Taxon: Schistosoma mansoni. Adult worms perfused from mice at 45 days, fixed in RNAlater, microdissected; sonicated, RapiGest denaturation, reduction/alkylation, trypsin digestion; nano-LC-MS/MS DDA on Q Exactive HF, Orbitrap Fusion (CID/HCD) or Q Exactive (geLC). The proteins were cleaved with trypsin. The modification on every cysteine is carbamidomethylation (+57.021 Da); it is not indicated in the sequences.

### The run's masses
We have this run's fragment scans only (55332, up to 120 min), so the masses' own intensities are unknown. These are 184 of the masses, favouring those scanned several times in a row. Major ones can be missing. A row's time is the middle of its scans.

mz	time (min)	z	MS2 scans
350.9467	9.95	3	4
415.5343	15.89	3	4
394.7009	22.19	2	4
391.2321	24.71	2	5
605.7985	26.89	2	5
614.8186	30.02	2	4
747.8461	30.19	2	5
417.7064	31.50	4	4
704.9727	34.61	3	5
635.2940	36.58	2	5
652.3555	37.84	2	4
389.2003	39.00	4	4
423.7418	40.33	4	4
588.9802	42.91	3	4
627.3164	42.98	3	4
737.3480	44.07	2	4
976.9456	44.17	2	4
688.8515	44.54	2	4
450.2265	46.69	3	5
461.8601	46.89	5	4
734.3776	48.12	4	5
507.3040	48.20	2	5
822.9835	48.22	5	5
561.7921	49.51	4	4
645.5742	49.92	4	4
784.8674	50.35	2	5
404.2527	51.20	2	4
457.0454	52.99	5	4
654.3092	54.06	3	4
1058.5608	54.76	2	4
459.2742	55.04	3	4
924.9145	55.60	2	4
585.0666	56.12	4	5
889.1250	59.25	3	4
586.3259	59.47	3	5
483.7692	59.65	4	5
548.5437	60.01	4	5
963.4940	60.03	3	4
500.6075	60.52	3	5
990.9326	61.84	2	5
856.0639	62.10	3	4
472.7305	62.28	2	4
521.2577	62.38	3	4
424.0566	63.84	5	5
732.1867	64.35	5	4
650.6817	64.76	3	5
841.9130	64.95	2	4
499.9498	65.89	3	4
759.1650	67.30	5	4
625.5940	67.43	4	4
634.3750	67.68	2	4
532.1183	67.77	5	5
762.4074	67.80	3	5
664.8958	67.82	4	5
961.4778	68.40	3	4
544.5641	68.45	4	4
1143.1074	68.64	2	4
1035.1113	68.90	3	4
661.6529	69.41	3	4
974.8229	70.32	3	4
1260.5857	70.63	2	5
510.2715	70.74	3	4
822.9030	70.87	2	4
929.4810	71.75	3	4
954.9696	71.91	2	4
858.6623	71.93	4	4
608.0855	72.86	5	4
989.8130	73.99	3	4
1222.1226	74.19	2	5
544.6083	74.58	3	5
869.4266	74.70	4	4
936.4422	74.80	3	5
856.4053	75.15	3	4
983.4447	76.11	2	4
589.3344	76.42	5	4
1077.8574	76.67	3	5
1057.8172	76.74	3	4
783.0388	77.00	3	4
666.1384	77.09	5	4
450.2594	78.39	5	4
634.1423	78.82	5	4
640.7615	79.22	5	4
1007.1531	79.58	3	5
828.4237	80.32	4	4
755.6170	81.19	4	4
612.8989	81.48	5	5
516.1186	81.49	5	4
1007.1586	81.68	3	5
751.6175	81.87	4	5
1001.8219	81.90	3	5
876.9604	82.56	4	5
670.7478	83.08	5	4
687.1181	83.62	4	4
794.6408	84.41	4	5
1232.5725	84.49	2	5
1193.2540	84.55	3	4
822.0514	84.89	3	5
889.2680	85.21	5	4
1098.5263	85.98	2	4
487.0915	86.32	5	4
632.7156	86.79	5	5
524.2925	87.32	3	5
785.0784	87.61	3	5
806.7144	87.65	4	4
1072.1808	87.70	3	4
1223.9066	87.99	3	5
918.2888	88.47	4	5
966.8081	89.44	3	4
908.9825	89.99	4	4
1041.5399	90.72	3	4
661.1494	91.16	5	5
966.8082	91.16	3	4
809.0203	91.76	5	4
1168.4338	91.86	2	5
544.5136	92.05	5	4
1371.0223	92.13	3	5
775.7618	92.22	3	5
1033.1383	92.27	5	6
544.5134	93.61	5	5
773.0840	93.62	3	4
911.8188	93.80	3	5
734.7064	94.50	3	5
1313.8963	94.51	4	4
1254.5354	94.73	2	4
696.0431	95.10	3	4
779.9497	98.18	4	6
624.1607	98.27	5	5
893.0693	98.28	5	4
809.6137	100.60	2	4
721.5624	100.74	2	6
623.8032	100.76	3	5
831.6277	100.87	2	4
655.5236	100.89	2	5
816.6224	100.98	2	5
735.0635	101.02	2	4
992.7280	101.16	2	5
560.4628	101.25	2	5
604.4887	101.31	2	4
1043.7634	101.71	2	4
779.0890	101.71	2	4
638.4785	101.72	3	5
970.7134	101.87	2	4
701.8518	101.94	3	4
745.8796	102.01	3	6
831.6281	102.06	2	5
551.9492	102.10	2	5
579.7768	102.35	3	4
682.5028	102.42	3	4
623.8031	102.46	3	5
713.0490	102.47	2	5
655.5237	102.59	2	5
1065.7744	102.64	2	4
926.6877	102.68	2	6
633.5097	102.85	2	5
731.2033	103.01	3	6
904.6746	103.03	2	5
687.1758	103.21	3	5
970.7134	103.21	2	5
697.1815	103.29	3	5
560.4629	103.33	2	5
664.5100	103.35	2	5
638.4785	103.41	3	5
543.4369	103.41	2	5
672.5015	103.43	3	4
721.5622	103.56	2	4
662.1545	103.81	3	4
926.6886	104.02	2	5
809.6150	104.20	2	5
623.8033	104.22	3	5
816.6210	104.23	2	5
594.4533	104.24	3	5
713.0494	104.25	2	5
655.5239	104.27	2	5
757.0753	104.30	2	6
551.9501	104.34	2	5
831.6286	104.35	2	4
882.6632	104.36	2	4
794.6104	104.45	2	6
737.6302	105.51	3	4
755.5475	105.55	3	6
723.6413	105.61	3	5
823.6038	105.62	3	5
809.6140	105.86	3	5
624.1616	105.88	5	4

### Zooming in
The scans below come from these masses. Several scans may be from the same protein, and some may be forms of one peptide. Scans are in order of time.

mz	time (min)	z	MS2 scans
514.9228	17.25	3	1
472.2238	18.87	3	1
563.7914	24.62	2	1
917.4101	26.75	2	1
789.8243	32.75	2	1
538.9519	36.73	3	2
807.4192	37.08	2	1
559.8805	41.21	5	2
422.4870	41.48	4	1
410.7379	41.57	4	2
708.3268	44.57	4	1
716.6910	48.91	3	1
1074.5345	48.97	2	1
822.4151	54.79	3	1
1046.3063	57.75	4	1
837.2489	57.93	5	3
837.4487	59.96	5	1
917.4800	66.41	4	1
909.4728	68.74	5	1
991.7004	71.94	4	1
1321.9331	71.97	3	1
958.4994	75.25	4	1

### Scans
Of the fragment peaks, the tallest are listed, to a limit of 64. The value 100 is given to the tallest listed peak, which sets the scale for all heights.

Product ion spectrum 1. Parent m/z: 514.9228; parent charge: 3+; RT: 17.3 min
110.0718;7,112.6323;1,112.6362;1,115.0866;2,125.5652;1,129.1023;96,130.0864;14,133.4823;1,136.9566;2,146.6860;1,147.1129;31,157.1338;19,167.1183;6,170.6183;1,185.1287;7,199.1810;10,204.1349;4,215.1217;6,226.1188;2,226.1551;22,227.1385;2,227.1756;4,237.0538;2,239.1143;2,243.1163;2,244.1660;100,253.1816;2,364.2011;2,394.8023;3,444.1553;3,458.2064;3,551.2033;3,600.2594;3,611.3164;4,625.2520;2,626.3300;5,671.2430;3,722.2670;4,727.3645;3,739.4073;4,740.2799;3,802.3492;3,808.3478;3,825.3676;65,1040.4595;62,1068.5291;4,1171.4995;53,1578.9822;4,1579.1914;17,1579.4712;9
Proposed peptide: KMSQPQRPACDPK - 0.90
Protein: Filamin (A0A3Q0KB95)
Annotation: 147.1129 (y1), 244.1660 (y2), 1068.5291 (y9), 129.1023 (y1-18), 130.0864 (y1-17), 226.1551 (y2-18), 227.1385 (y2-17), 243.1163 (b2-17), 458.2064 (b4-17), 444.1553 (internal PACD)

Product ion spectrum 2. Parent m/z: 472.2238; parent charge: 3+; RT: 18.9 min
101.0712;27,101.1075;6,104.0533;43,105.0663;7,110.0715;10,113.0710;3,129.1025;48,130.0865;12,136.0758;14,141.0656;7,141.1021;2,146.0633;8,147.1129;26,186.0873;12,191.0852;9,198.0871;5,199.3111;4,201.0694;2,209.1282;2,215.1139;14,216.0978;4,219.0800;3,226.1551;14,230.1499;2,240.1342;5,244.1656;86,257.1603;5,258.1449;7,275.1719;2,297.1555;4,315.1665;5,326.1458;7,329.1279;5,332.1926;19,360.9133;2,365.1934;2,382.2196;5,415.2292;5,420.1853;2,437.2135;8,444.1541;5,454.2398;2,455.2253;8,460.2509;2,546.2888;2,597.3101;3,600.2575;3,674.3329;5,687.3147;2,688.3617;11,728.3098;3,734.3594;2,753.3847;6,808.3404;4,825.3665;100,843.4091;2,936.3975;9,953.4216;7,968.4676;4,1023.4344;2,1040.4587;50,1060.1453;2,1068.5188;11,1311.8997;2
Against scan 1, this peptide measures about 128.10 Da lighter. The peaks in common include scan 1's y1, y2 and y9.
Proposed peptide: MSQPQRPACDPK - 0.95
Protein: Filamin (A0A3Q0KB95)
Annotation: 147.1129 (y1), 244.1656 (y2), 687.3147 (y6), 843.4091 (y7), 1068.5188 (y9), 219.0800 (b2), 129.1025 (y1-18), 130.0865 (y1-17), 226.1551 (y2-18), 201.0694 (b2-18), 329.1279 (b3-18), 191.0852 (a2), 382.2196 (internal PQR), 444.1541 (internal PACD), 101.0712 (immonium Q), 101.1075 (immonium K), 104.0533 (immonium M)

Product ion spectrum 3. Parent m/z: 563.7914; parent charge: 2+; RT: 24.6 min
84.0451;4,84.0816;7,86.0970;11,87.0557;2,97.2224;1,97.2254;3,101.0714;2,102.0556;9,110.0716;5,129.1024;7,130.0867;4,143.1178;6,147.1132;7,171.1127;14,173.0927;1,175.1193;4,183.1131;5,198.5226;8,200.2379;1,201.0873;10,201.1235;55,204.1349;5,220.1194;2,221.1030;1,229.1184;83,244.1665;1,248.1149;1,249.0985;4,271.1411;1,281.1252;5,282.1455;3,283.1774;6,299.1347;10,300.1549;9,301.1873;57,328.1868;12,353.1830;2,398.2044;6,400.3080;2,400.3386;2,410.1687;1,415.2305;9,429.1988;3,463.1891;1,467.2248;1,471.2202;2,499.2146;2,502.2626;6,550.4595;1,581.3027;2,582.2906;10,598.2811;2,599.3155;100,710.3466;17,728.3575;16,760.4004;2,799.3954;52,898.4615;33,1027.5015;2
Proposed peptide: VEVAEPSNPGK - 0.99
Protein: Filamin (A0A3Q0KB95)
Annotation: 147.1132 (y1), 204.1349 (y2), 301.1873 (y3), 415.2305 (y4), 502.2626 (y5), 599.3155 (y6), 728.3575 (y7), 799.3954 (y8), 898.4615 (y9), 1027.5015 (y10), 229.1184 (b2), 328.1868 (b3), 129.1024 (y1-18), 130.0867 (y1-17), 283.1774 (y3-18), 398.2044 (y4-17), 581.3027 (y6-18), 582.2906 (y6-17), 710.3466 (y7-18), 201.1235 (a2), 143.1178 (internal VA-28), 171.1127 (internal VA), 173.0927 (internal AE-28), 201.0873 (internal AE), 281.1252 (internal PSN-18), 282.1455 (internal EVA-18), 299.1347 (internal PSN), 300.1549 (internal EVA), 429.1988 (internal EVAE), 84.0451 (immonium E-18), 84.0816 (immonium K-17), 87.0557 (immonium N), 102.0556 (immonium E)

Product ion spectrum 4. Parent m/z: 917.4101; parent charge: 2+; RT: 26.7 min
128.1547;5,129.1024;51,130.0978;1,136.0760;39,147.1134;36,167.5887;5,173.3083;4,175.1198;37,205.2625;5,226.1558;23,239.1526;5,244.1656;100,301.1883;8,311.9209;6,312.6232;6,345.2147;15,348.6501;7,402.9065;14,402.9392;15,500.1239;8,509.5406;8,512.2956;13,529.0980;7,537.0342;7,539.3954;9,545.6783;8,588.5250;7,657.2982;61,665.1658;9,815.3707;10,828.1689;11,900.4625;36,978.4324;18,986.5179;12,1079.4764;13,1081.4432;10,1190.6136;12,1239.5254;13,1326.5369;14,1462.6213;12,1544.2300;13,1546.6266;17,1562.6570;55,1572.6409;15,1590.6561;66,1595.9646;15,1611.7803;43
Proposed peptide: VRDNGDGTYTCSYTPK - 0.99
Protein: Filamin (A0A3Q0KB95)
Annotation: 147.1134 (y1), 244.1656 (y2), 345.2147 (y3), 657.2982 (b6), 815.3707 (b8), 978.4324 (b9), 1079.4764 (b10), 1239.5254 (b11), 1326.5369 (b12), 1590.6561 (b14), 129.1024 (y1-18), 226.1558 (y2-18), 239.1526 (b2-17), 1572.6409 (b14-18), 1562.6570 (a14), 136.0760 (immonium Y)

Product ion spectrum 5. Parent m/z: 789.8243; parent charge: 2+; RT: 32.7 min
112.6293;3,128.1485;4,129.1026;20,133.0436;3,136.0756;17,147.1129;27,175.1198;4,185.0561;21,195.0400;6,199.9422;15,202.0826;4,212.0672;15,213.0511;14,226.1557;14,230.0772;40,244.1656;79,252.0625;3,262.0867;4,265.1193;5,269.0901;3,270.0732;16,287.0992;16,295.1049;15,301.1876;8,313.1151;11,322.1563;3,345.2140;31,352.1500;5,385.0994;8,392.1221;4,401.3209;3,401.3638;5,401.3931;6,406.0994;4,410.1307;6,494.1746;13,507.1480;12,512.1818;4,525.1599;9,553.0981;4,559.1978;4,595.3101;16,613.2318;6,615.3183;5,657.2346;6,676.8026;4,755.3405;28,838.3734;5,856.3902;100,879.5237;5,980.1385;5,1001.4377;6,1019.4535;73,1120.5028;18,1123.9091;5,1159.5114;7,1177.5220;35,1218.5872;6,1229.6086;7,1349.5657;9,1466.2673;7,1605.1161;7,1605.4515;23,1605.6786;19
Relative to scan 4, the neutral mass is about 255.17 Da lighter. Shared peaks include that scan's y1, y2 and y3.
Proposed peptide: DNGDGTYTCSYTPK - 0.99
Protein: Filamin (A0A3Q0KB95)
Annotation: 147.1129 (y1), 244.1656 (y2), 345.2140 (y3), 595.3101 (y5), 755.3405 (y6), 856.3902 (y7), 1019.4535 (y8), 1120.5028 (y9), 1177.5220 (y10), 1349.5657 (y12), 230.0772 (b2), 287.0992 (b3), 129.1026 (y1-18), 226.1557 (y2-18), 838.3734 (y7-18), 1001.4377 (y8-18), 1159.5114 (y10-18), 212.0672 (b2-18), 213.0511 (b2-17), 269.0901 (b3-18), 270.0732 (b3-17), 385.0994 (b4-17), 202.0826 (a2), 262.0867 (internal TC), 265.1193 (internal TY), 352.1500 (internal SYT), 512.1818 (internal YTCS), 133.0436 (immonium C(cam)), 136.0756 (immonium Y)

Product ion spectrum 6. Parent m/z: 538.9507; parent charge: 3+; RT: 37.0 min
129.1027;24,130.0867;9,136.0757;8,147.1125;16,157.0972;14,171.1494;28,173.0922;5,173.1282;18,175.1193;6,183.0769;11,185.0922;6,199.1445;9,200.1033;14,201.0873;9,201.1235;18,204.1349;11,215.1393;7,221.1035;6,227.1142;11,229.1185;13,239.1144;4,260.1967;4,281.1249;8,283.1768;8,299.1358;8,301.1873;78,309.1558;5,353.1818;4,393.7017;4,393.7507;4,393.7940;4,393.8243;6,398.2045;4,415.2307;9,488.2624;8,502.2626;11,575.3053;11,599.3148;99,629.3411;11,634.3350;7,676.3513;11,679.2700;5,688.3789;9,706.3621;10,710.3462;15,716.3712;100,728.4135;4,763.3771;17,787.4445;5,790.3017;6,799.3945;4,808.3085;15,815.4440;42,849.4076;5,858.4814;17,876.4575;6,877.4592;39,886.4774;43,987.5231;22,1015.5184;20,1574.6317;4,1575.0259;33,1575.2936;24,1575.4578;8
Proposed peptide: SPFRVEVAEPSNPGK with an M+1 precursor - 0.99
Protein: Filamin (A0A3Q0KB95)
Annotation: 147.1125 (y1), 204.1349 (y2), 301.1873 (y3), 415.2307 (y4), 502.2626 (y5), 599.3148 (y6), 799.3945 (y8), 185.0922 (b2), 488.2624 (b4), 716.3712 (b6), 815.4440 (b7), 886.4774 (b8), 1015.5184 (b9), 129.1027 (y1-18), 130.0867 (y1-17), 283.1768 (y3-18), 398.2045 (y4-17), 710.3462 (y7-18), 157.0972 (a2), 688.3789 (a6), 787.4445 (a7), 858.4814 (a8), 987.5231 (a9), 173.0922 (internal AE-28), 183.0769 (internal AE-18), 201.0873 (internal AE), 201.1235 (internal VE-28), 229.1185 (internal VE), 281.1249 (internal PSN-18), 299.1358 (internal PSN), 629.3411 (internal PFRVE), 728.4135 (internal PFRVEV)

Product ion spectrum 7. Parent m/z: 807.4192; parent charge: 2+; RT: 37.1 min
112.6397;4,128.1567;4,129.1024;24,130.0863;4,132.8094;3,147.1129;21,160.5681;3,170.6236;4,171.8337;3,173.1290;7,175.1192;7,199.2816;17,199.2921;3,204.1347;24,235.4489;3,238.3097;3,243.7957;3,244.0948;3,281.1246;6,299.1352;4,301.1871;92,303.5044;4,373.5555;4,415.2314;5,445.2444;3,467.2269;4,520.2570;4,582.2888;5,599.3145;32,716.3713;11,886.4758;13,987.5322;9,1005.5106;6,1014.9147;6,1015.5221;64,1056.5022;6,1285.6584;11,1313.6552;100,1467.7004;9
Relative to scan 3, the neutral mass is about 487.26 Da heavier. The peaks in common include scan 3's y1, y2, y3, y4 and y6. Shifted by that mass: scan 3's b2 to 716.3713 (b6 here).
Proposed peptide: SPFRVEVAEPSNPGK - 0.99
Protein: Filamin (A0A3Q0KB95)
Annotation: 147.1129 (y1), 204.1347 (y2), 301.1871 (y3), 415.2314 (y4), 599.3145 (y6), 716.3713 (b6), 886.4758 (b8), 1015.5221 (b9), 1313.6552 (b12), 129.1024 (y1-18), 130.0863 (y1-17), 582.2888 (y6-17), 987.5322 (a9), 1285.6584 (a12), 281.1246 (internal PSN-18), 299.1352 (internal PSN)

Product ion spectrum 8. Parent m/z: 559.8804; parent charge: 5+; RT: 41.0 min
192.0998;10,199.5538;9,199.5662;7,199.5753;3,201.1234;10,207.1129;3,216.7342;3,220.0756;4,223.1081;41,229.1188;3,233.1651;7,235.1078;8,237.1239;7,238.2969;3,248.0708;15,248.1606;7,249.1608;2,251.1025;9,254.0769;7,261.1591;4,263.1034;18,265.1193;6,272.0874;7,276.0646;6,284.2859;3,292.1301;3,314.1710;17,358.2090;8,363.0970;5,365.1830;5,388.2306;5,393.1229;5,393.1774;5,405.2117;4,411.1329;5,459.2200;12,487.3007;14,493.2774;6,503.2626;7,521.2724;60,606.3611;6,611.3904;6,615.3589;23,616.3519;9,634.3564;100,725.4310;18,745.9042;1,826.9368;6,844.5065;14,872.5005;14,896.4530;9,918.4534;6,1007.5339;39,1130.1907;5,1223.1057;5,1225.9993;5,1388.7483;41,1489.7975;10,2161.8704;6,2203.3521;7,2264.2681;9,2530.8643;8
Proposed peptide: KTGAYLFDCSYTPQRPGTHQVNVR - 0.90
Protein: Filamin (A0A3Q0KB95)
Annotation: 388.2306 (y3), 487.3007 (y4), 615.3589 (y5), 1007.5339 (y9), 1388.7483 (y12), 1489.7975 (y13), 826.9368 (y14^2), 358.2090 (b4), 521.2724 (b5), 634.3564 (b6), 896.4530 (b8), 503.2626 (b5-18), 616.3519 (b6-18), 493.2774 (a5), 606.3611 (a6), 207.1129 (internal AY-28), 220.0756 (internal CS-28), 223.1081 (internal SY-28), 233.1651 (internal LF-28), 235.1078 (internal AY), 237.1239 (internal YT-28), 248.0708 (internal CS), 251.1025 (internal SY), 261.1591 (internal LF), 263.1034 (internal FD), 265.1193 (internal YT), 276.0646 (internal DC), 292.1301 (internal GAY), 363.0970 (internal DCS), 393.1229 (internal CSY-18), 393.1774 (internal TGAY), 405.2117 (internal GAYL), 411.1329 (internal CSY)

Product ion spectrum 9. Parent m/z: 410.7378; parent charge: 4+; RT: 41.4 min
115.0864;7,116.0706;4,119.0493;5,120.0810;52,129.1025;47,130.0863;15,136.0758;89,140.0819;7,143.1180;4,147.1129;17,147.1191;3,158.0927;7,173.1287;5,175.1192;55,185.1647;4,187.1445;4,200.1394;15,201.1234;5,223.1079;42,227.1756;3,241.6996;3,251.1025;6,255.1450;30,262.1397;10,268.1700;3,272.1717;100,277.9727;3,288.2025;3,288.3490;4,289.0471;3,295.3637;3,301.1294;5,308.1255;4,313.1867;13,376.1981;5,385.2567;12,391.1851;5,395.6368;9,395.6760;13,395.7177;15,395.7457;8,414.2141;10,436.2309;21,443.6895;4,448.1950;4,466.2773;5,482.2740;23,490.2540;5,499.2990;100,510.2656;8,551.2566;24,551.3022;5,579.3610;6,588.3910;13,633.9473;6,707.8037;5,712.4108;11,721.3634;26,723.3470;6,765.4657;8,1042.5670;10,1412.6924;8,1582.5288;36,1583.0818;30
Proposed peptide: KHTVLVSYGGVNIPR - 0.99
Protein: Filamin (A0A3Q0KB95)
Annotation: 175.1192 (y1), 272.1717 (y2), 385.2567 (y3), 499.2990 (y4), 712.4108 (y7), 466.2773 (b4), 579.3610 (b5), 765.4657 (b7), 1042.5670 (b10), 158.0927 (y1-17), 255.1450 (y2-17), 482.2740 (y4-17), 173.1287 (internal TV-28), 201.1234 (internal TV), 223.1079 (internal SY-28), 251.1025 (internal SY), 308.1255 (internal SYG), 136.0758 (immonium Y)

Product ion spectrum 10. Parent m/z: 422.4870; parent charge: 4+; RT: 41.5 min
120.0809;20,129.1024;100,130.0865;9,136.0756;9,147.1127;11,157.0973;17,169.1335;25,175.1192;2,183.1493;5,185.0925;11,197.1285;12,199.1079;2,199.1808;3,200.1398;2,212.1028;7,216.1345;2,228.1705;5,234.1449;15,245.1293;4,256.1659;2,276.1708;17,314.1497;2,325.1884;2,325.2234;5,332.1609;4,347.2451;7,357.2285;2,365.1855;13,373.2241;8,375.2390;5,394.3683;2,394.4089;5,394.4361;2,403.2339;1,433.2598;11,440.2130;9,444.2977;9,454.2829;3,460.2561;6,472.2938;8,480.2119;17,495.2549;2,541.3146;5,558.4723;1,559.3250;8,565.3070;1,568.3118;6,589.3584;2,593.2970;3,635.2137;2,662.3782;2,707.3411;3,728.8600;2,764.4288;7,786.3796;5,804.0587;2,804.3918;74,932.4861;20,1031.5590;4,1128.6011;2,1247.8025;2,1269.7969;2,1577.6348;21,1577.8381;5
Proposed peptide: SPFKVPVKPNIDMSK - 0.99
Protein: Filamin (A0A3Q0KB95)
Annotation: 147.1127 (y1), 234.1449 (y2), 365.1855 (y3), 480.2119 (y4), 593.2970 (y5), 707.3411 (y6), 804.3918 (y7), 932.4861 (y8), 1031.5590 (y9), 1128.6011 (y10), 185.0925 (b2), 332.1609 (b3), 460.2561 (b4), 559.3250 (b5), 129.1024 (y1-18), 130.0865 (y1-17), 216.1345 (y2-18), 786.3796 (y7-18), 314.1497 (b3-18), 541.3146 (b5-18), 157.0973 (a2), 169.1335 (internal VP-28), 197.1285 (internal VP), 212.1028 (internal PN), 228.1705 (internal KV), 245.1293 (internal PF), 276.1708 (internal FK), 325.1884 (internal PNI), 325.2234 (internal KVP), 373.2241 (internal PFK), 375.2390 (internal FKV), 440.2130 (internal PNID), 472.2938 (internal PFKV), 120.0809 (immonium F)

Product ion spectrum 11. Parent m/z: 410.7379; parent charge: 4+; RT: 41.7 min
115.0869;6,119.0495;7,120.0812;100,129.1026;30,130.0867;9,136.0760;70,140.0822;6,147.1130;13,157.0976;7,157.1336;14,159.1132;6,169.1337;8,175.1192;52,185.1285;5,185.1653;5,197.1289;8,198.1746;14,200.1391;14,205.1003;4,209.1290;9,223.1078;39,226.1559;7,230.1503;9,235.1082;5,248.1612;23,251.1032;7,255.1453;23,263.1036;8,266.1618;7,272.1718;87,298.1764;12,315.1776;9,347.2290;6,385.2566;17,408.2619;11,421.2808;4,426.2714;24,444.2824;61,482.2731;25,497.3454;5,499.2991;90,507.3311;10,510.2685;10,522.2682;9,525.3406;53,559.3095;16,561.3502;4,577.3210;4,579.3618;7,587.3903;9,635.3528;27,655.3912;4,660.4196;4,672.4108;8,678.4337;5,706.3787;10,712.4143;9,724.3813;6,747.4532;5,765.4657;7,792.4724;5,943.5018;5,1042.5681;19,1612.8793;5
The same precursor as scan 9 and at about the same time. Shared peaks include that scan's b5, b7, b10, y1, y2, y3, y4 and y7.
Proposed peptide: KHTVLVSYGGVNIPR - 0.99
Protein: Filamin (A0A3Q0KB95)
Annotation: 175.1192 (y1), 272.1718 (y2), 385.2566 (y3), 499.2991 (y4), 655.3912 (y6), 712.4143 (y7), 266.1618 (b2), 579.3618 (b5), 678.4337 (b6), 765.4657 (b7), 1042.5681 (b10), 255.1453 (y2-17), 482.2731 (y4-17), 561.3502 (b5-18), 660.4196 (b6-18), 747.4532 (b7-18), 136.0760 (immonium Y)

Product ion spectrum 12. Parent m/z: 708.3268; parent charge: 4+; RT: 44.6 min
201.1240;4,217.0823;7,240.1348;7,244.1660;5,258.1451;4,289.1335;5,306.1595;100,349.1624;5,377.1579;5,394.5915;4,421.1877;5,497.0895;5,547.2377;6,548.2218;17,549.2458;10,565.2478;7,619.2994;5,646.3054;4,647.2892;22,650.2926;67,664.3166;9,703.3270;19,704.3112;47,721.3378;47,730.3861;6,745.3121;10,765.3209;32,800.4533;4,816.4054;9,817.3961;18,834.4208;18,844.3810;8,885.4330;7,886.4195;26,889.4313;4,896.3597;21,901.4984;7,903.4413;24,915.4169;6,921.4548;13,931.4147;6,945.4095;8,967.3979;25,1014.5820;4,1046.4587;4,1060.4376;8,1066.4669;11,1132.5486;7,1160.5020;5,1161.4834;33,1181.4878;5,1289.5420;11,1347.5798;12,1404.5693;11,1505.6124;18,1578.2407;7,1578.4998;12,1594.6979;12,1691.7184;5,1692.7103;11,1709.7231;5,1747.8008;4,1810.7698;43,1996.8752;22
Proposed peptide: QAGHGNVGISVTDEAGRDVAMDTQDMR - 0.99
Protein: Filamin (A0A3Q0KB95)
Annotation: 306.1595 (y2), 421.1877 (y3), 549.2458 (y4), 650.2926 (y5), 765.3209 (y6), 896.3597 (y7), 967.3979 (y8), 1066.4669 (y9), 1181.4878 (y10), 1594.6979 (y14), 1709.7231 (y15), 1810.7698 (y16), 1996.8752 (y18), 565.2478 (b6), 664.3166 (b7), 721.3378 (b8), 834.4208 (b9), 921.4548 (b10), 289.1335 (y2-17), 1691.7184 (y15-18), 1692.7103 (y15-17), 377.1579 (b4-17), 547.2377 (b6-18), 548.2218 (b6-17), 646.3054 (b7-18), 647.2892 (b7-17), 703.3270 (b8-18), 704.3112 (b8-17), 816.4054 (b9-18), 817.3961 (b9-17), 903.4413 (b10-18), 1747.8008 (b18-17), 201.1240 (internal IS), 217.0823 (internal TD), 240.1348 (internal GIS-18), 258.1451 (internal GIS)

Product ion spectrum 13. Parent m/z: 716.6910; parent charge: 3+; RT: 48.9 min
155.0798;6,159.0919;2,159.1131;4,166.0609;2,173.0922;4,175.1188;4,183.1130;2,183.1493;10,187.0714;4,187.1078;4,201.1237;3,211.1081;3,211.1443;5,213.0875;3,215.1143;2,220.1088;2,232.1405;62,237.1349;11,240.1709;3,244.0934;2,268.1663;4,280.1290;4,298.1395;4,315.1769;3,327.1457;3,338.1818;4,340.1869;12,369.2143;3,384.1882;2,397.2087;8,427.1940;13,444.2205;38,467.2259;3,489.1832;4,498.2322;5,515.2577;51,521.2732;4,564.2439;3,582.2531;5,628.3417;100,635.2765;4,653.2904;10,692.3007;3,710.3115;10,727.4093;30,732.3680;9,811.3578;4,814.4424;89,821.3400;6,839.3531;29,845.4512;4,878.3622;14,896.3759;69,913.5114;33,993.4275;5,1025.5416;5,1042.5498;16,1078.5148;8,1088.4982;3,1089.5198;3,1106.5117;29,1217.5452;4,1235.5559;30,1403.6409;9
Proposed peptide: VHTEDAGEGPLEVSVIAPDGR - 0.98
Protein: Filamin (A0A3Q0KB95)
Annotation: 175.1188 (y1), 232.1405 (y2), 444.2205 (y4), 515.2577 (y5), 628.3417 (y6), 727.4093 (y7), 814.4424 (y8), 913.5114 (y9), 1042.5498 (y10), 237.1349 (b2), 338.1818 (b3), 467.2259 (b4), 582.2531 (b5), 653.2904 (b6), 327.1457 (b6^2), 710.3115 (b7), 839.3531 (b8), 896.3759 (b9), 993.4275 (b10), 1106.5117 (b11), 1235.5559 (b12), 215.1143 (y2-17), 427.1940 (y4-17), 498.2322 (y5-17), 564.2439 (b5-18), 635.2765 (b6-18), 692.3007 (b7-18), 821.3400 (b8-18), 878.3622 (b9-18), 1088.4982 (b11-18), 1217.5452 (b12-18), 1403.6409 (b14-18), 811.3578 (a8), 1078.5148 (a11), 155.0798 (internal GP), 159.1131 (internal VS-28), 183.1493 (internal PL-28), 187.0714 (internal DA), 187.1078 (internal VS), 211.1443 (internal PL), 213.0875 (internal PD), 244.0934 (internal DAG), 268.1663 (internal GPL), 340.1869 (internal PLE), 397.2087 (internal EGPL)

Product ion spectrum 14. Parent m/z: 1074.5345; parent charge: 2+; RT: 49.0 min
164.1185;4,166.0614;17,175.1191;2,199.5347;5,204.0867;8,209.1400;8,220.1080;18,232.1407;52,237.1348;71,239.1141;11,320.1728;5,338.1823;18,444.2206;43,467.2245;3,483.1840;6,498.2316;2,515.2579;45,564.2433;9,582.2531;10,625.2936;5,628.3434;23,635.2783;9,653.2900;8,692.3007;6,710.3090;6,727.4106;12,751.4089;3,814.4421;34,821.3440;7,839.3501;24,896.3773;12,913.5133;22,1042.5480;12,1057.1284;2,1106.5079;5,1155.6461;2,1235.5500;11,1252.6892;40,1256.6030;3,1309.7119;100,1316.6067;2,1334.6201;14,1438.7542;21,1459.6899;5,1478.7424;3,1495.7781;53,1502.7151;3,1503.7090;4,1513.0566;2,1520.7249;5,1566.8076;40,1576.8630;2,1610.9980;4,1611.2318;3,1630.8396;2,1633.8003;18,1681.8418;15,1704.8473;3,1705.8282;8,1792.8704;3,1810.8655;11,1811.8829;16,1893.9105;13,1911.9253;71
The same neutral mass as scan 13, at another charge and at about the same time. The peaks in common include that scan's y2, y4, y5, y6, y7, y8, y9 and y10.
Proposed peptide: VHTEDAGEGPLEVSVIAPDGR - 0.99
Protein: Filamin (A0A3Q0KB95)
Annotation: 175.1191 (y1), 232.1407 (y2), 444.2206 (y4), 515.2579 (y5), 628.3434 (y6), 727.4106 (y7), 814.4421 (y8), 913.5133 (y9), 1042.5480 (y10), 1155.6461 (y11), 1252.6892 (y12), 1309.7119 (y13), 1438.7542 (y14), 1495.7781 (y15), 1566.8076 (y16), 1681.8418 (y17), 1911.9253 (y19), 237.1348 (b2), 338.1823 (b3), 467.2245 (b4), 582.2531 (b5), 653.2900 (b6), 710.3090 (b7), 839.3501 (b8), 896.3773 (b9), 1106.5079 (b11), 1235.5500 (b12), 1334.6201 (b13), 1520.7249 (b15), 1633.8003 (b16), 1704.8473 (b17), 498.2316 (y5-17), 1478.7424 (y15-17), 1792.8704 (y18-18), 1893.9105 (y19-18), 320.1728 (b3-18), 564.2433 (b5-18), 635.2783 (b6-18), 692.3007 (b7-18), 821.3440 (b8-18), 1316.6067 (b13-18), 1502.7151 (b15-18), 209.1400 (a2), 625.2936 (a6), 239.1141 (internal HT), 483.1840 (internal HTED), 1503.7090 (b15-18 13C)

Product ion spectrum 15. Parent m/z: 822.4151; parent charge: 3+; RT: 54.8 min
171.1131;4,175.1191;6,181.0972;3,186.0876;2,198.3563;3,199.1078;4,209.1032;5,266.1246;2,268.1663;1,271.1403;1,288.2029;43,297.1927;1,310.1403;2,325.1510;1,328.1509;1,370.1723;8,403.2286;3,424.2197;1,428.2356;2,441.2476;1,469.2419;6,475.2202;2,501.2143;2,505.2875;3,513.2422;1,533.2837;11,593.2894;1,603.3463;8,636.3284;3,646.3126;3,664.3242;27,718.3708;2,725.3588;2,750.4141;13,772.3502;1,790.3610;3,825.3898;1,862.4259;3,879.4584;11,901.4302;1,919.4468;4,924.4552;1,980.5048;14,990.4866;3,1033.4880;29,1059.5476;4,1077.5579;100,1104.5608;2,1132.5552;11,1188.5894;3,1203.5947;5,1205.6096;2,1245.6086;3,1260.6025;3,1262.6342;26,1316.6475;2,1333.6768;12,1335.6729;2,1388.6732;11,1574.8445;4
Proposed peptide: AHGPGIMPTGNVAGQPTEFTVDIR - 0.99
Protein: Filamin (A0A3Q0KB95)
Annotation: 175.1191 (y1), 288.2029 (y2), 403.2286 (y3), 603.3463 (y5), 750.4141 (y6), 879.4584 (y7), 980.5048 (y8), 1077.5579 (y9), 1205.6096 (y10), 1262.6342 (y11), 1333.6768 (y12), 209.1032 (b2), 266.1246 (b3), 533.2837 (b6), 664.3242 (b7), 862.4259 (b9), 919.4468 (b10), 1033.4880 (b11), 1132.5552 (b12), 1203.5947 (b13), 1388.6732 (b15), 1059.5476 (y9-18), 1188.5894 (y10-17), 1245.6086 (y11-17), 1316.6475 (y12-17), 646.3126 (b7-18), 901.4302 (b10-18), 593.2894 (b13-18^2), 505.2875 (a6), 636.3284 (a7), 1104.5608 (a12), 171.1131 (internal GI), 181.0972 (internal PT-18), 186.0876 (internal GQ), 199.1078 (internal PT), 268.1663 (internal PGI), 271.1403 (internal GNV), 310.1403 (internal PTE-18), 328.1509 (internal PTE), 370.1723 (internal PTGN), 469.2419 (internal PTGNV), 475.2202 (internal PTEF)

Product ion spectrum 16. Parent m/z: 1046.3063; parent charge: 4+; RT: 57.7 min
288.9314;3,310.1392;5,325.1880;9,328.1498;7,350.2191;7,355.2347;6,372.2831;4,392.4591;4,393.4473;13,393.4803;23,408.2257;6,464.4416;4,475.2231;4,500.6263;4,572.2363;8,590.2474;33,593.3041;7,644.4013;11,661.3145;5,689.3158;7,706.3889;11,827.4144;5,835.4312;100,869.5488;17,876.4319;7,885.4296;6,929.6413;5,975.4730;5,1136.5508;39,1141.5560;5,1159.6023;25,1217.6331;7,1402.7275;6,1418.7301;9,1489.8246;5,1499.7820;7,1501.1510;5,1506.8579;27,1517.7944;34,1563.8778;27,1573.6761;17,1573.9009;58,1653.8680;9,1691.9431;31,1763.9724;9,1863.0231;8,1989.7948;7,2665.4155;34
Proposed peptide: IHVENLEPNITTGVPTEFDVITAGAGPPNNSKPKPTVTVK - 0.90
Protein: Filamin (A0A3Q0KB95)
Annotation: 644.4013 (y6), 869.5488 (y8), 1506.8579 (y14), 1563.8778 (y15), 1691.9431 (y17), 2665.4155 (y26), 350.2191 (b3), 593.3041 (b5), 706.3889 (b6), 835.4312 (b7), 1159.6023 (b10), 1418.7301 (b13), 1517.7944 (b14), 1489.8246 (y14-17), 1499.7820 (b14-18), 310.1392 (internal PTE-18), 325.1880 (internal PNI), 328.1498 (internal PTE), 590.2474 (internal PTEFD), 689.3158 (internal PTEFDV)

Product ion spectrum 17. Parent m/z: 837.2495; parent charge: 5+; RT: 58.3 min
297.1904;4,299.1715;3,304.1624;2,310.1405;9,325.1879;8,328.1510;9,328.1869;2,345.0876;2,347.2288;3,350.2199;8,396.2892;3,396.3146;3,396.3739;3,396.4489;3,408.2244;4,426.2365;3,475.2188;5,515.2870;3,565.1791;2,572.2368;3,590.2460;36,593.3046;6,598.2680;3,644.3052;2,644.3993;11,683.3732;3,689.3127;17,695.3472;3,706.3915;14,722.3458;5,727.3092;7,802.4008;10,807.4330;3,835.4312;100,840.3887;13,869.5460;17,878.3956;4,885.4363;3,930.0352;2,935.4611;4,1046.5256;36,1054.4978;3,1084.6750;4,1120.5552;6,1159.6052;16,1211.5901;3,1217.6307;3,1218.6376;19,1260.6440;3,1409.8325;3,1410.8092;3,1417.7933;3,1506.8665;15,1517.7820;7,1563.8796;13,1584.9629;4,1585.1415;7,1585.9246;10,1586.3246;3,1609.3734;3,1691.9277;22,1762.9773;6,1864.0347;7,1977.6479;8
The same neutral mass as scan 16, at another charge. The peaks in common include that scan's b7, b10, b14, y6, y8, y14, y15 and y17.
Proposed peptide: IHVENLEPNITTGVPTEFDVITAGAGPPNNSKPKPTVTVK - 0.90
Protein: Filamin (A0A3Q0KB95)
Annotation: 347.2288 (y3), 644.3993 (y6), 869.5460 (y8), 1084.6750 (y10), 1409.8325 (y13), 1506.8665 (y14), 1563.8796 (y15), 1691.9277 (y17), 1762.9773 (y18), 1864.0347 (y19), 350.2199 (b3), 593.3046 (b5), 706.3915 (b6), 835.4312 (b7), 1046.5256 (b9), 1159.6052 (b10), 1260.6440 (b11), 1517.7820 (b14), 807.4330 (a7), 310.1405 (internal PTE-18), 325.1879 (internal PNI), 328.1510 (internal PTE), 328.1869 (internal DVI), 426.2365 (internal PNIT), 475.2188 (internal PTEF), 590.2460 (internal PTEFD), 689.3127 (internal PTEFDV)

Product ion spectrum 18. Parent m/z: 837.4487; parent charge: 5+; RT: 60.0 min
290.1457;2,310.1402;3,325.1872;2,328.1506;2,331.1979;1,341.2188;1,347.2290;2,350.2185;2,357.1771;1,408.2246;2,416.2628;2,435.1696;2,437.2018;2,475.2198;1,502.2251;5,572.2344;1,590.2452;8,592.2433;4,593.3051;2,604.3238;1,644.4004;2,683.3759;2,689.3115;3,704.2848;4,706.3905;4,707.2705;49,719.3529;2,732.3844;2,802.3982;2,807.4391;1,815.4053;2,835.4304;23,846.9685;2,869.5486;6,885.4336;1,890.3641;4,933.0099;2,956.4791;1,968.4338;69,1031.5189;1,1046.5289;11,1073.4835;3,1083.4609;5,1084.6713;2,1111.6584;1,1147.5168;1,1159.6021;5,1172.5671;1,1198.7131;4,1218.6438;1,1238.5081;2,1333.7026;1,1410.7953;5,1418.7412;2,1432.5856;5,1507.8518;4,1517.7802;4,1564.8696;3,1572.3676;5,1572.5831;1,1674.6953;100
Relative to scan 17, this peptide measures about 1.00 Da heavier. Shared peaks include scan 17's b7, b9, b10, b14, y3, y6, y8 and y10. Moved by the same mass: that scan's y14 to 1507.8518, y15 to 1564.8696.
Proposed peptide: IHVENLEPNITTGVPTEFDVITAGAGPPN[Deamidated]NSKPKPTVTVK - 0.80; IHVENLEPNITTGVPTEFDVITAGAGPPNN[Deamidated]SKPKPTVTVK - 0.05
These differ only in where the modification sits.
Protein: Filamin (A0A3Q0KB95)
Annotation for the first candidate: 347.2290 (y3), 644.4004 (y6), 869.5486 (y8), 1084.6713 (y10), 1198.7131 (y11), 1410.7953 (y13), 1507.8518 (y14), 1564.8696 (y15), 846.9685 (y17^2), 933.0099 (y19^2), 1333.7026 (y26^2), 350.2185 (b3), 593.3051 (b5), 706.3905 (b6), 835.4304 (b7), 1046.5289 (b9), 1159.6021 (b10), 1418.7412 (b13), 1517.7802 (b14), 807.4391 (a7), 310.1402 (internal PPN[Deamidated]), 325.1872 (internal PNI), 328.1506 (internal PTE), 357.1771 (internal ENL), 475.2198 (internal PTEF), 590.2452 (internal PTEFD), 689.3115 (internal PTEFDV)

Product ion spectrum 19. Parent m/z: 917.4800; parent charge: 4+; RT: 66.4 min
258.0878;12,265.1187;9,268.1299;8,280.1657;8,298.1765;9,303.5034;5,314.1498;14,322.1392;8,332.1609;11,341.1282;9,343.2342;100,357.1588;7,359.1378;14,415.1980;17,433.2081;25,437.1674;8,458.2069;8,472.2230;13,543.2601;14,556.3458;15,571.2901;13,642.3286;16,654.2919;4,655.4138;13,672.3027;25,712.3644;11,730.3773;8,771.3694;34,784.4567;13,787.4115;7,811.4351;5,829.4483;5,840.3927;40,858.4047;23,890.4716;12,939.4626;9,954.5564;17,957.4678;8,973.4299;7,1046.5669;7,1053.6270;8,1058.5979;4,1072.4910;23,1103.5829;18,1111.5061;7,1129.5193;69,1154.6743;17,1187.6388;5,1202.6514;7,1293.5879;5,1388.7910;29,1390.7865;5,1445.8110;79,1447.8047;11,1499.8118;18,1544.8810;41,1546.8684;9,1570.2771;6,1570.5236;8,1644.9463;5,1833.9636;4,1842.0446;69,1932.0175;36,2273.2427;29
Proposed peptide: VPCTLAESVDGYTPSFTPTVVGPHTVAVEVGGVPVK - 0.90
Protein: Filamin (A0A3Q0KB95)
Annotation: 343.2342 (y3), 556.3458 (y6), 655.4138 (y7), 784.4567 (y8), 954.5564 (y10), 1053.6270 (y11), 1154.6743 (y12), 1388.7910 (y14), 1445.8110 (y15), 1544.8810 (y16), 1842.0446 (y19), 357.1588 (b3), 458.2069 (b4), 571.2901 (b5), 642.3286 (b6), 771.3694 (b7), 858.4047 (b8), 957.4678 (b9), 1072.4910 (b10), 1129.5193 (b11), 840.3927 (b8-18), 939.4626 (b9-18), 1111.5061 (b11-18), 265.1187 (internal YT), 280.1657 (internal PTV-18), 298.1765 (internal PTV), 314.1498 (internal PSF-18), 322.1392 (internal GYT), 332.1609 (internal PSF), 341.1282 (internal PCT-18), 359.1378 (internal PCT), 433.2081 (internal TPSF), 437.1674 (internal DGYT), 472.2230 (internal PCTL), 543.2601 (internal PCTLA), 672.3027 (internal PCTLAE)

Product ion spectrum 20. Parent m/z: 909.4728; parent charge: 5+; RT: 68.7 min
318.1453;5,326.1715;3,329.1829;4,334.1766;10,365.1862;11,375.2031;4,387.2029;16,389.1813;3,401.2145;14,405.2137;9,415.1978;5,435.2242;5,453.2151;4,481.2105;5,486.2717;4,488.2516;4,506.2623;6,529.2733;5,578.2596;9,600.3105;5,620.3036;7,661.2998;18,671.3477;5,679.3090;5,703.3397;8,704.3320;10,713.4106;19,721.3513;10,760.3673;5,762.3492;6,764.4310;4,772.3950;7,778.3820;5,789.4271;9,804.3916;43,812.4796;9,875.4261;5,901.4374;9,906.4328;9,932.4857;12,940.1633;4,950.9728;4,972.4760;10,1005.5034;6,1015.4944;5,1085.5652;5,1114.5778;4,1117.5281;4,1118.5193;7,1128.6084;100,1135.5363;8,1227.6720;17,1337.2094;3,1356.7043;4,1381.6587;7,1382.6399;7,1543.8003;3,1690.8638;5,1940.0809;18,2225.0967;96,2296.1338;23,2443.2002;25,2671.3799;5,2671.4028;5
Compared with scan 10, the neutral mass is about 2856.41 Da heavier. Recurring here: that scan's y3, y7, y8 and y10.
Proposed peptide: VAYTANTPGPYYTVQVFFNNQEVPRSPFKVPVKPNIDMSK - 0.90
Protein: Filamin (A0A3Q0KB95)
Annotation: 365.1862 (y3), 804.3916 (y7), 932.4857 (y8), 1128.6084 (y10), 1227.6720 (y11), 1940.0809 (y17), 2671.4028 (y23), 940.1633 (y24^3), 334.1766 (b3), 435.2242 (b4), 506.2623 (b5), 620.3036 (b6), 721.3513 (b7), 875.4261 (b9), 972.4760 (b10), 1135.5363 (b11), 488.2516 (b5-18), 703.3397 (b7-18), 704.3320 (b7-17), 1117.5281 (b11-18), 1118.5193 (b11-17), 318.1453 (internal GPY), 326.1715 (internal EVP), 329.1829 (internal TVQ), 375.2031 (internal QVF), 415.1978 (internal PGPY), 481.2105 (internal GPYY), 578.2596 (internal PGPYY), 679.3090 (internal PGPYYT), 713.4106 (internal PRSPFK)

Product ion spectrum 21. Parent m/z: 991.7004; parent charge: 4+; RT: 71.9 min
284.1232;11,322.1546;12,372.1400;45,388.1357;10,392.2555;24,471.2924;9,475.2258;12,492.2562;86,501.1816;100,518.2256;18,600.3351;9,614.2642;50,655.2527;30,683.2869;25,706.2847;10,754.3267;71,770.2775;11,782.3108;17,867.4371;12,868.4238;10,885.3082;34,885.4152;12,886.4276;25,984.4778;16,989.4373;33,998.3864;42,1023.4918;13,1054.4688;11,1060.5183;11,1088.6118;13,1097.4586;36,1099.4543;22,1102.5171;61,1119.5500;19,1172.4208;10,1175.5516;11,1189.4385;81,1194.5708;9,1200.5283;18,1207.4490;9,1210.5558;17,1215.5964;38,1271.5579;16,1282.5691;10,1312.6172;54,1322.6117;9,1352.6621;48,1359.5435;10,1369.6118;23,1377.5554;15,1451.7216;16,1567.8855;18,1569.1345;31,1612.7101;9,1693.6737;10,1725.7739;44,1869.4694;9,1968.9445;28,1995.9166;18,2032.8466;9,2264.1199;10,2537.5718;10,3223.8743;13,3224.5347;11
Proposed peptide: IDCTDNGDGSATVAYWPTAPGEYAVHILCNDENIPK - 0.90
Protein: Filamin (A0A3Q0KB95)
Annotation: 471.2924 (y4), 600.3351 (y5), 989.4373 (y8), 1102.5171 (y9), 1215.5964 (y10), 1352.6621 (y11), 1451.7216 (y12), 1968.9445 (y17), 1119.5500 (y20^2), 1207.4490 (b12), 1377.5554 (b14), 1189.4385 (b12-18), 1359.5435 (b14-18), 284.1232 (internal PGE), 518.2256 (internal PGEYA)

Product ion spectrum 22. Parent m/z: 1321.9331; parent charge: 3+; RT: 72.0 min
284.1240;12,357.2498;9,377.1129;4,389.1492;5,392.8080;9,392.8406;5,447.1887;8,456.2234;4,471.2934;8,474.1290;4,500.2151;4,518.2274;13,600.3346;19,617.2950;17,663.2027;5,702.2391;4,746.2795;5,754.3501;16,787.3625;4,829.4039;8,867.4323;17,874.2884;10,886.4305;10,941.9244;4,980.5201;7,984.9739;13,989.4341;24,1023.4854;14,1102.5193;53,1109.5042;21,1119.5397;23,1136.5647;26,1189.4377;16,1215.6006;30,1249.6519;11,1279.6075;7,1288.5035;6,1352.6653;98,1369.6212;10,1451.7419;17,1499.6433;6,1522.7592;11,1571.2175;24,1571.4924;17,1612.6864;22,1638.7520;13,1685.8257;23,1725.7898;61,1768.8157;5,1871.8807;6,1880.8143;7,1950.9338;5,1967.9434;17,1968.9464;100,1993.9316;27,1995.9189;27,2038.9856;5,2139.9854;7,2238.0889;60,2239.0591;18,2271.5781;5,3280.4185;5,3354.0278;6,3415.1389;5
The same neutral mass as scan 21, in a different charge state and at about the same time. Recurring here: scan 21's y5, y8, y9, y10, y11, y12, y17 and y20^2.
Proposed peptide: IDCTDNGDGSATVAYWPTAPGEYAVHILCNDENIPK - 0.90
Protein: Filamin (A0A3Q0KB95)
Annotation: 357.2498 (y3), 471.2934 (y4), 600.3346 (y5), 829.4039 (y7), 989.4341 (y8), 1102.5193 (y9), 1215.6006 (y10), 1352.6653 (y11), 1451.7419 (y12), 1522.7592 (y13), 1685.8257 (y14), 1871.8807 (y16), 1968.9464 (y17), 984.9739 (y17^2), 2238.0889 (y20), 1119.5397 (y20^2), 389.1492 (b3), 1950.9338 (y17-18), 702.2391 (b6-17), 874.2884 (b8-17), 1189.4377 (b12-18), 1288.5035 (b13-18), 284.1240 (internal PGE), 377.1129 (internal DCT), 447.1887 (internal PGEY), 456.2234 (internal WPTA), 518.2274 (internal PGEYA), 617.2950 (internal PGEYAV)

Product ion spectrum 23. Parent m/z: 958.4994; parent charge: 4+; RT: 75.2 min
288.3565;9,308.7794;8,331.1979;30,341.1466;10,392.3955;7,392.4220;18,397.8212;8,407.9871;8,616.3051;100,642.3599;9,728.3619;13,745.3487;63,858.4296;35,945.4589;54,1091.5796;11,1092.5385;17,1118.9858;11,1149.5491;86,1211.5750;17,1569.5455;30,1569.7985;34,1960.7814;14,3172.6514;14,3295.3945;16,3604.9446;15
Proposed peptide: AFGPGLVGGVVNKPAVFVVETN[Deamidated]GETGALGFSIEGPSEAR - 0.30; AFGPGLVGGVVNKPAVFVVETNGETGALGFSIEGPSEAR with an M+1 precursor - 0.25; AFGPGLVGGVVN[Deamidated]KPAVFVVETNGETGALGFSIEGPSEAR - 0.05
A deamidated peptide is hard to tell from a heavier isotope of the unmodified one.
Protein: Filamin (A0A3Q0KB95), if the peptide is right
Annotation for the first candidate: 616.3051 (y6), 745.3487 (y7), 858.4296 (y8), 945.4589 (y9), 1092.5385 (y10), 1149.5491 (y11), 642.3599 (b7)

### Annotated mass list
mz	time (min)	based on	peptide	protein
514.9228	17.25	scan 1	KMSQPQRPACDPK	Filamin (A0A3Q0KB95)
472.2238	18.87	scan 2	MSQPQRPACDPK	Filamin (A0A3Q0KB95)
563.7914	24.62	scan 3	VEVAEPSNPGK	Filamin (A0A3Q0KB95)
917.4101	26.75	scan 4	VRDNGDGTYTCSYTPK	Filamin (A0A3Q0KB95)
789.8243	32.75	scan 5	DNGDGTYTCSYTPK	Filamin (A0A3Q0KB95)
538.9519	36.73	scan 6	SPFRVEVAEPSNPGK with an M+1 precursor	Filamin (A0A3Q0KB95)
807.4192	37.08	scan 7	SPFRVEVAEPSNPGK	Filamin (A0A3Q0KB95)
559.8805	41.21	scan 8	KTGAYLFDCSYTPQRPGTHQVNVR	Filamin (A0A3Q0KB95)
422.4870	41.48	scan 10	SPFKVPVKPNIDMSK	Filamin (A0A3Q0KB95)
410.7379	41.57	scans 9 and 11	KHTVLVSYGGVNIPR	Filamin (A0A3Q0KB95)
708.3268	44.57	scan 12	QAGHGNVGISVTDEAGRDVAMDTQDMR	Filamin (A0A3Q0KB95)
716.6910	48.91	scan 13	VHTEDAGEGPLEVSVIAPDGR	Filamin (A0A3Q0KB95)
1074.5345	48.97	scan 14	VHTEDAGEGPLEVSVIAPDGR	Filamin (A0A3Q0KB95)
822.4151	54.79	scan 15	AHGPGIMPTGNVAGQPTEFTVDIR	Filamin (A0A3Q0KB95)
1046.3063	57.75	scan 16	IHVENLEPNITTGVPTEFDVITAGAGPPNNSKPKPTVTVK	Filamin (A0A3Q0KB95)
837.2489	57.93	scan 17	IHVENLEPNITTGVPTEFDVITAGAGPPNNSKPKPTVTVK	Filamin (A0A3Q0KB95)
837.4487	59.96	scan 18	IHVENLEPNITTGVPTEFDVITAGAGPPN[Deamidated]NSKPKPTVTVK (site uncertain)	Filamin (A0A3Q0KB95)
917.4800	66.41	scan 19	VPCTLAESVDGYTPSFTPTVVGPHTVAVEVGGVPVK	Filamin (A0A3Q0KB95)
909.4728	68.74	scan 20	VAYTANTPGPYYTVQVFFNNQEVPRSPFKVPVKPNIDMSK	Filamin (A0A3Q0KB95)
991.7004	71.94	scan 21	IDCTDNGDGSATVAYWPTAPGEYAVHILCNDENIPK	Filamin (A0A3Q0KB95)
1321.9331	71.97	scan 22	IDCTDNGDGSATVAYWPTAPGEYAVHILCNDENIPK	Filamin (A0A3Q0KB95)
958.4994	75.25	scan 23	AFGPGLVGGVVNKPAVFVVETN[Deamidated]GETGALGFSIEGPSEAR (only a guess)	Filamin (A0A3Q0KB95), if the peptide is right

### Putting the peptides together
- Scans 1, 2, 3, 4, 5, 6, 7, 8, 9, 10, 11, 12, 13, 14, 15, 16, 17, 18, 19, 20, 21 and 22: 16 peptides of Filamin (A0A3Q0KB95). These scans cover residues 493-505, 529-549, 557-580, 644-679, 700-723, 747-762, 766-795, 820-846, 852-931 and 938-973 of its 2483 residues. Scan 23 may belong here too.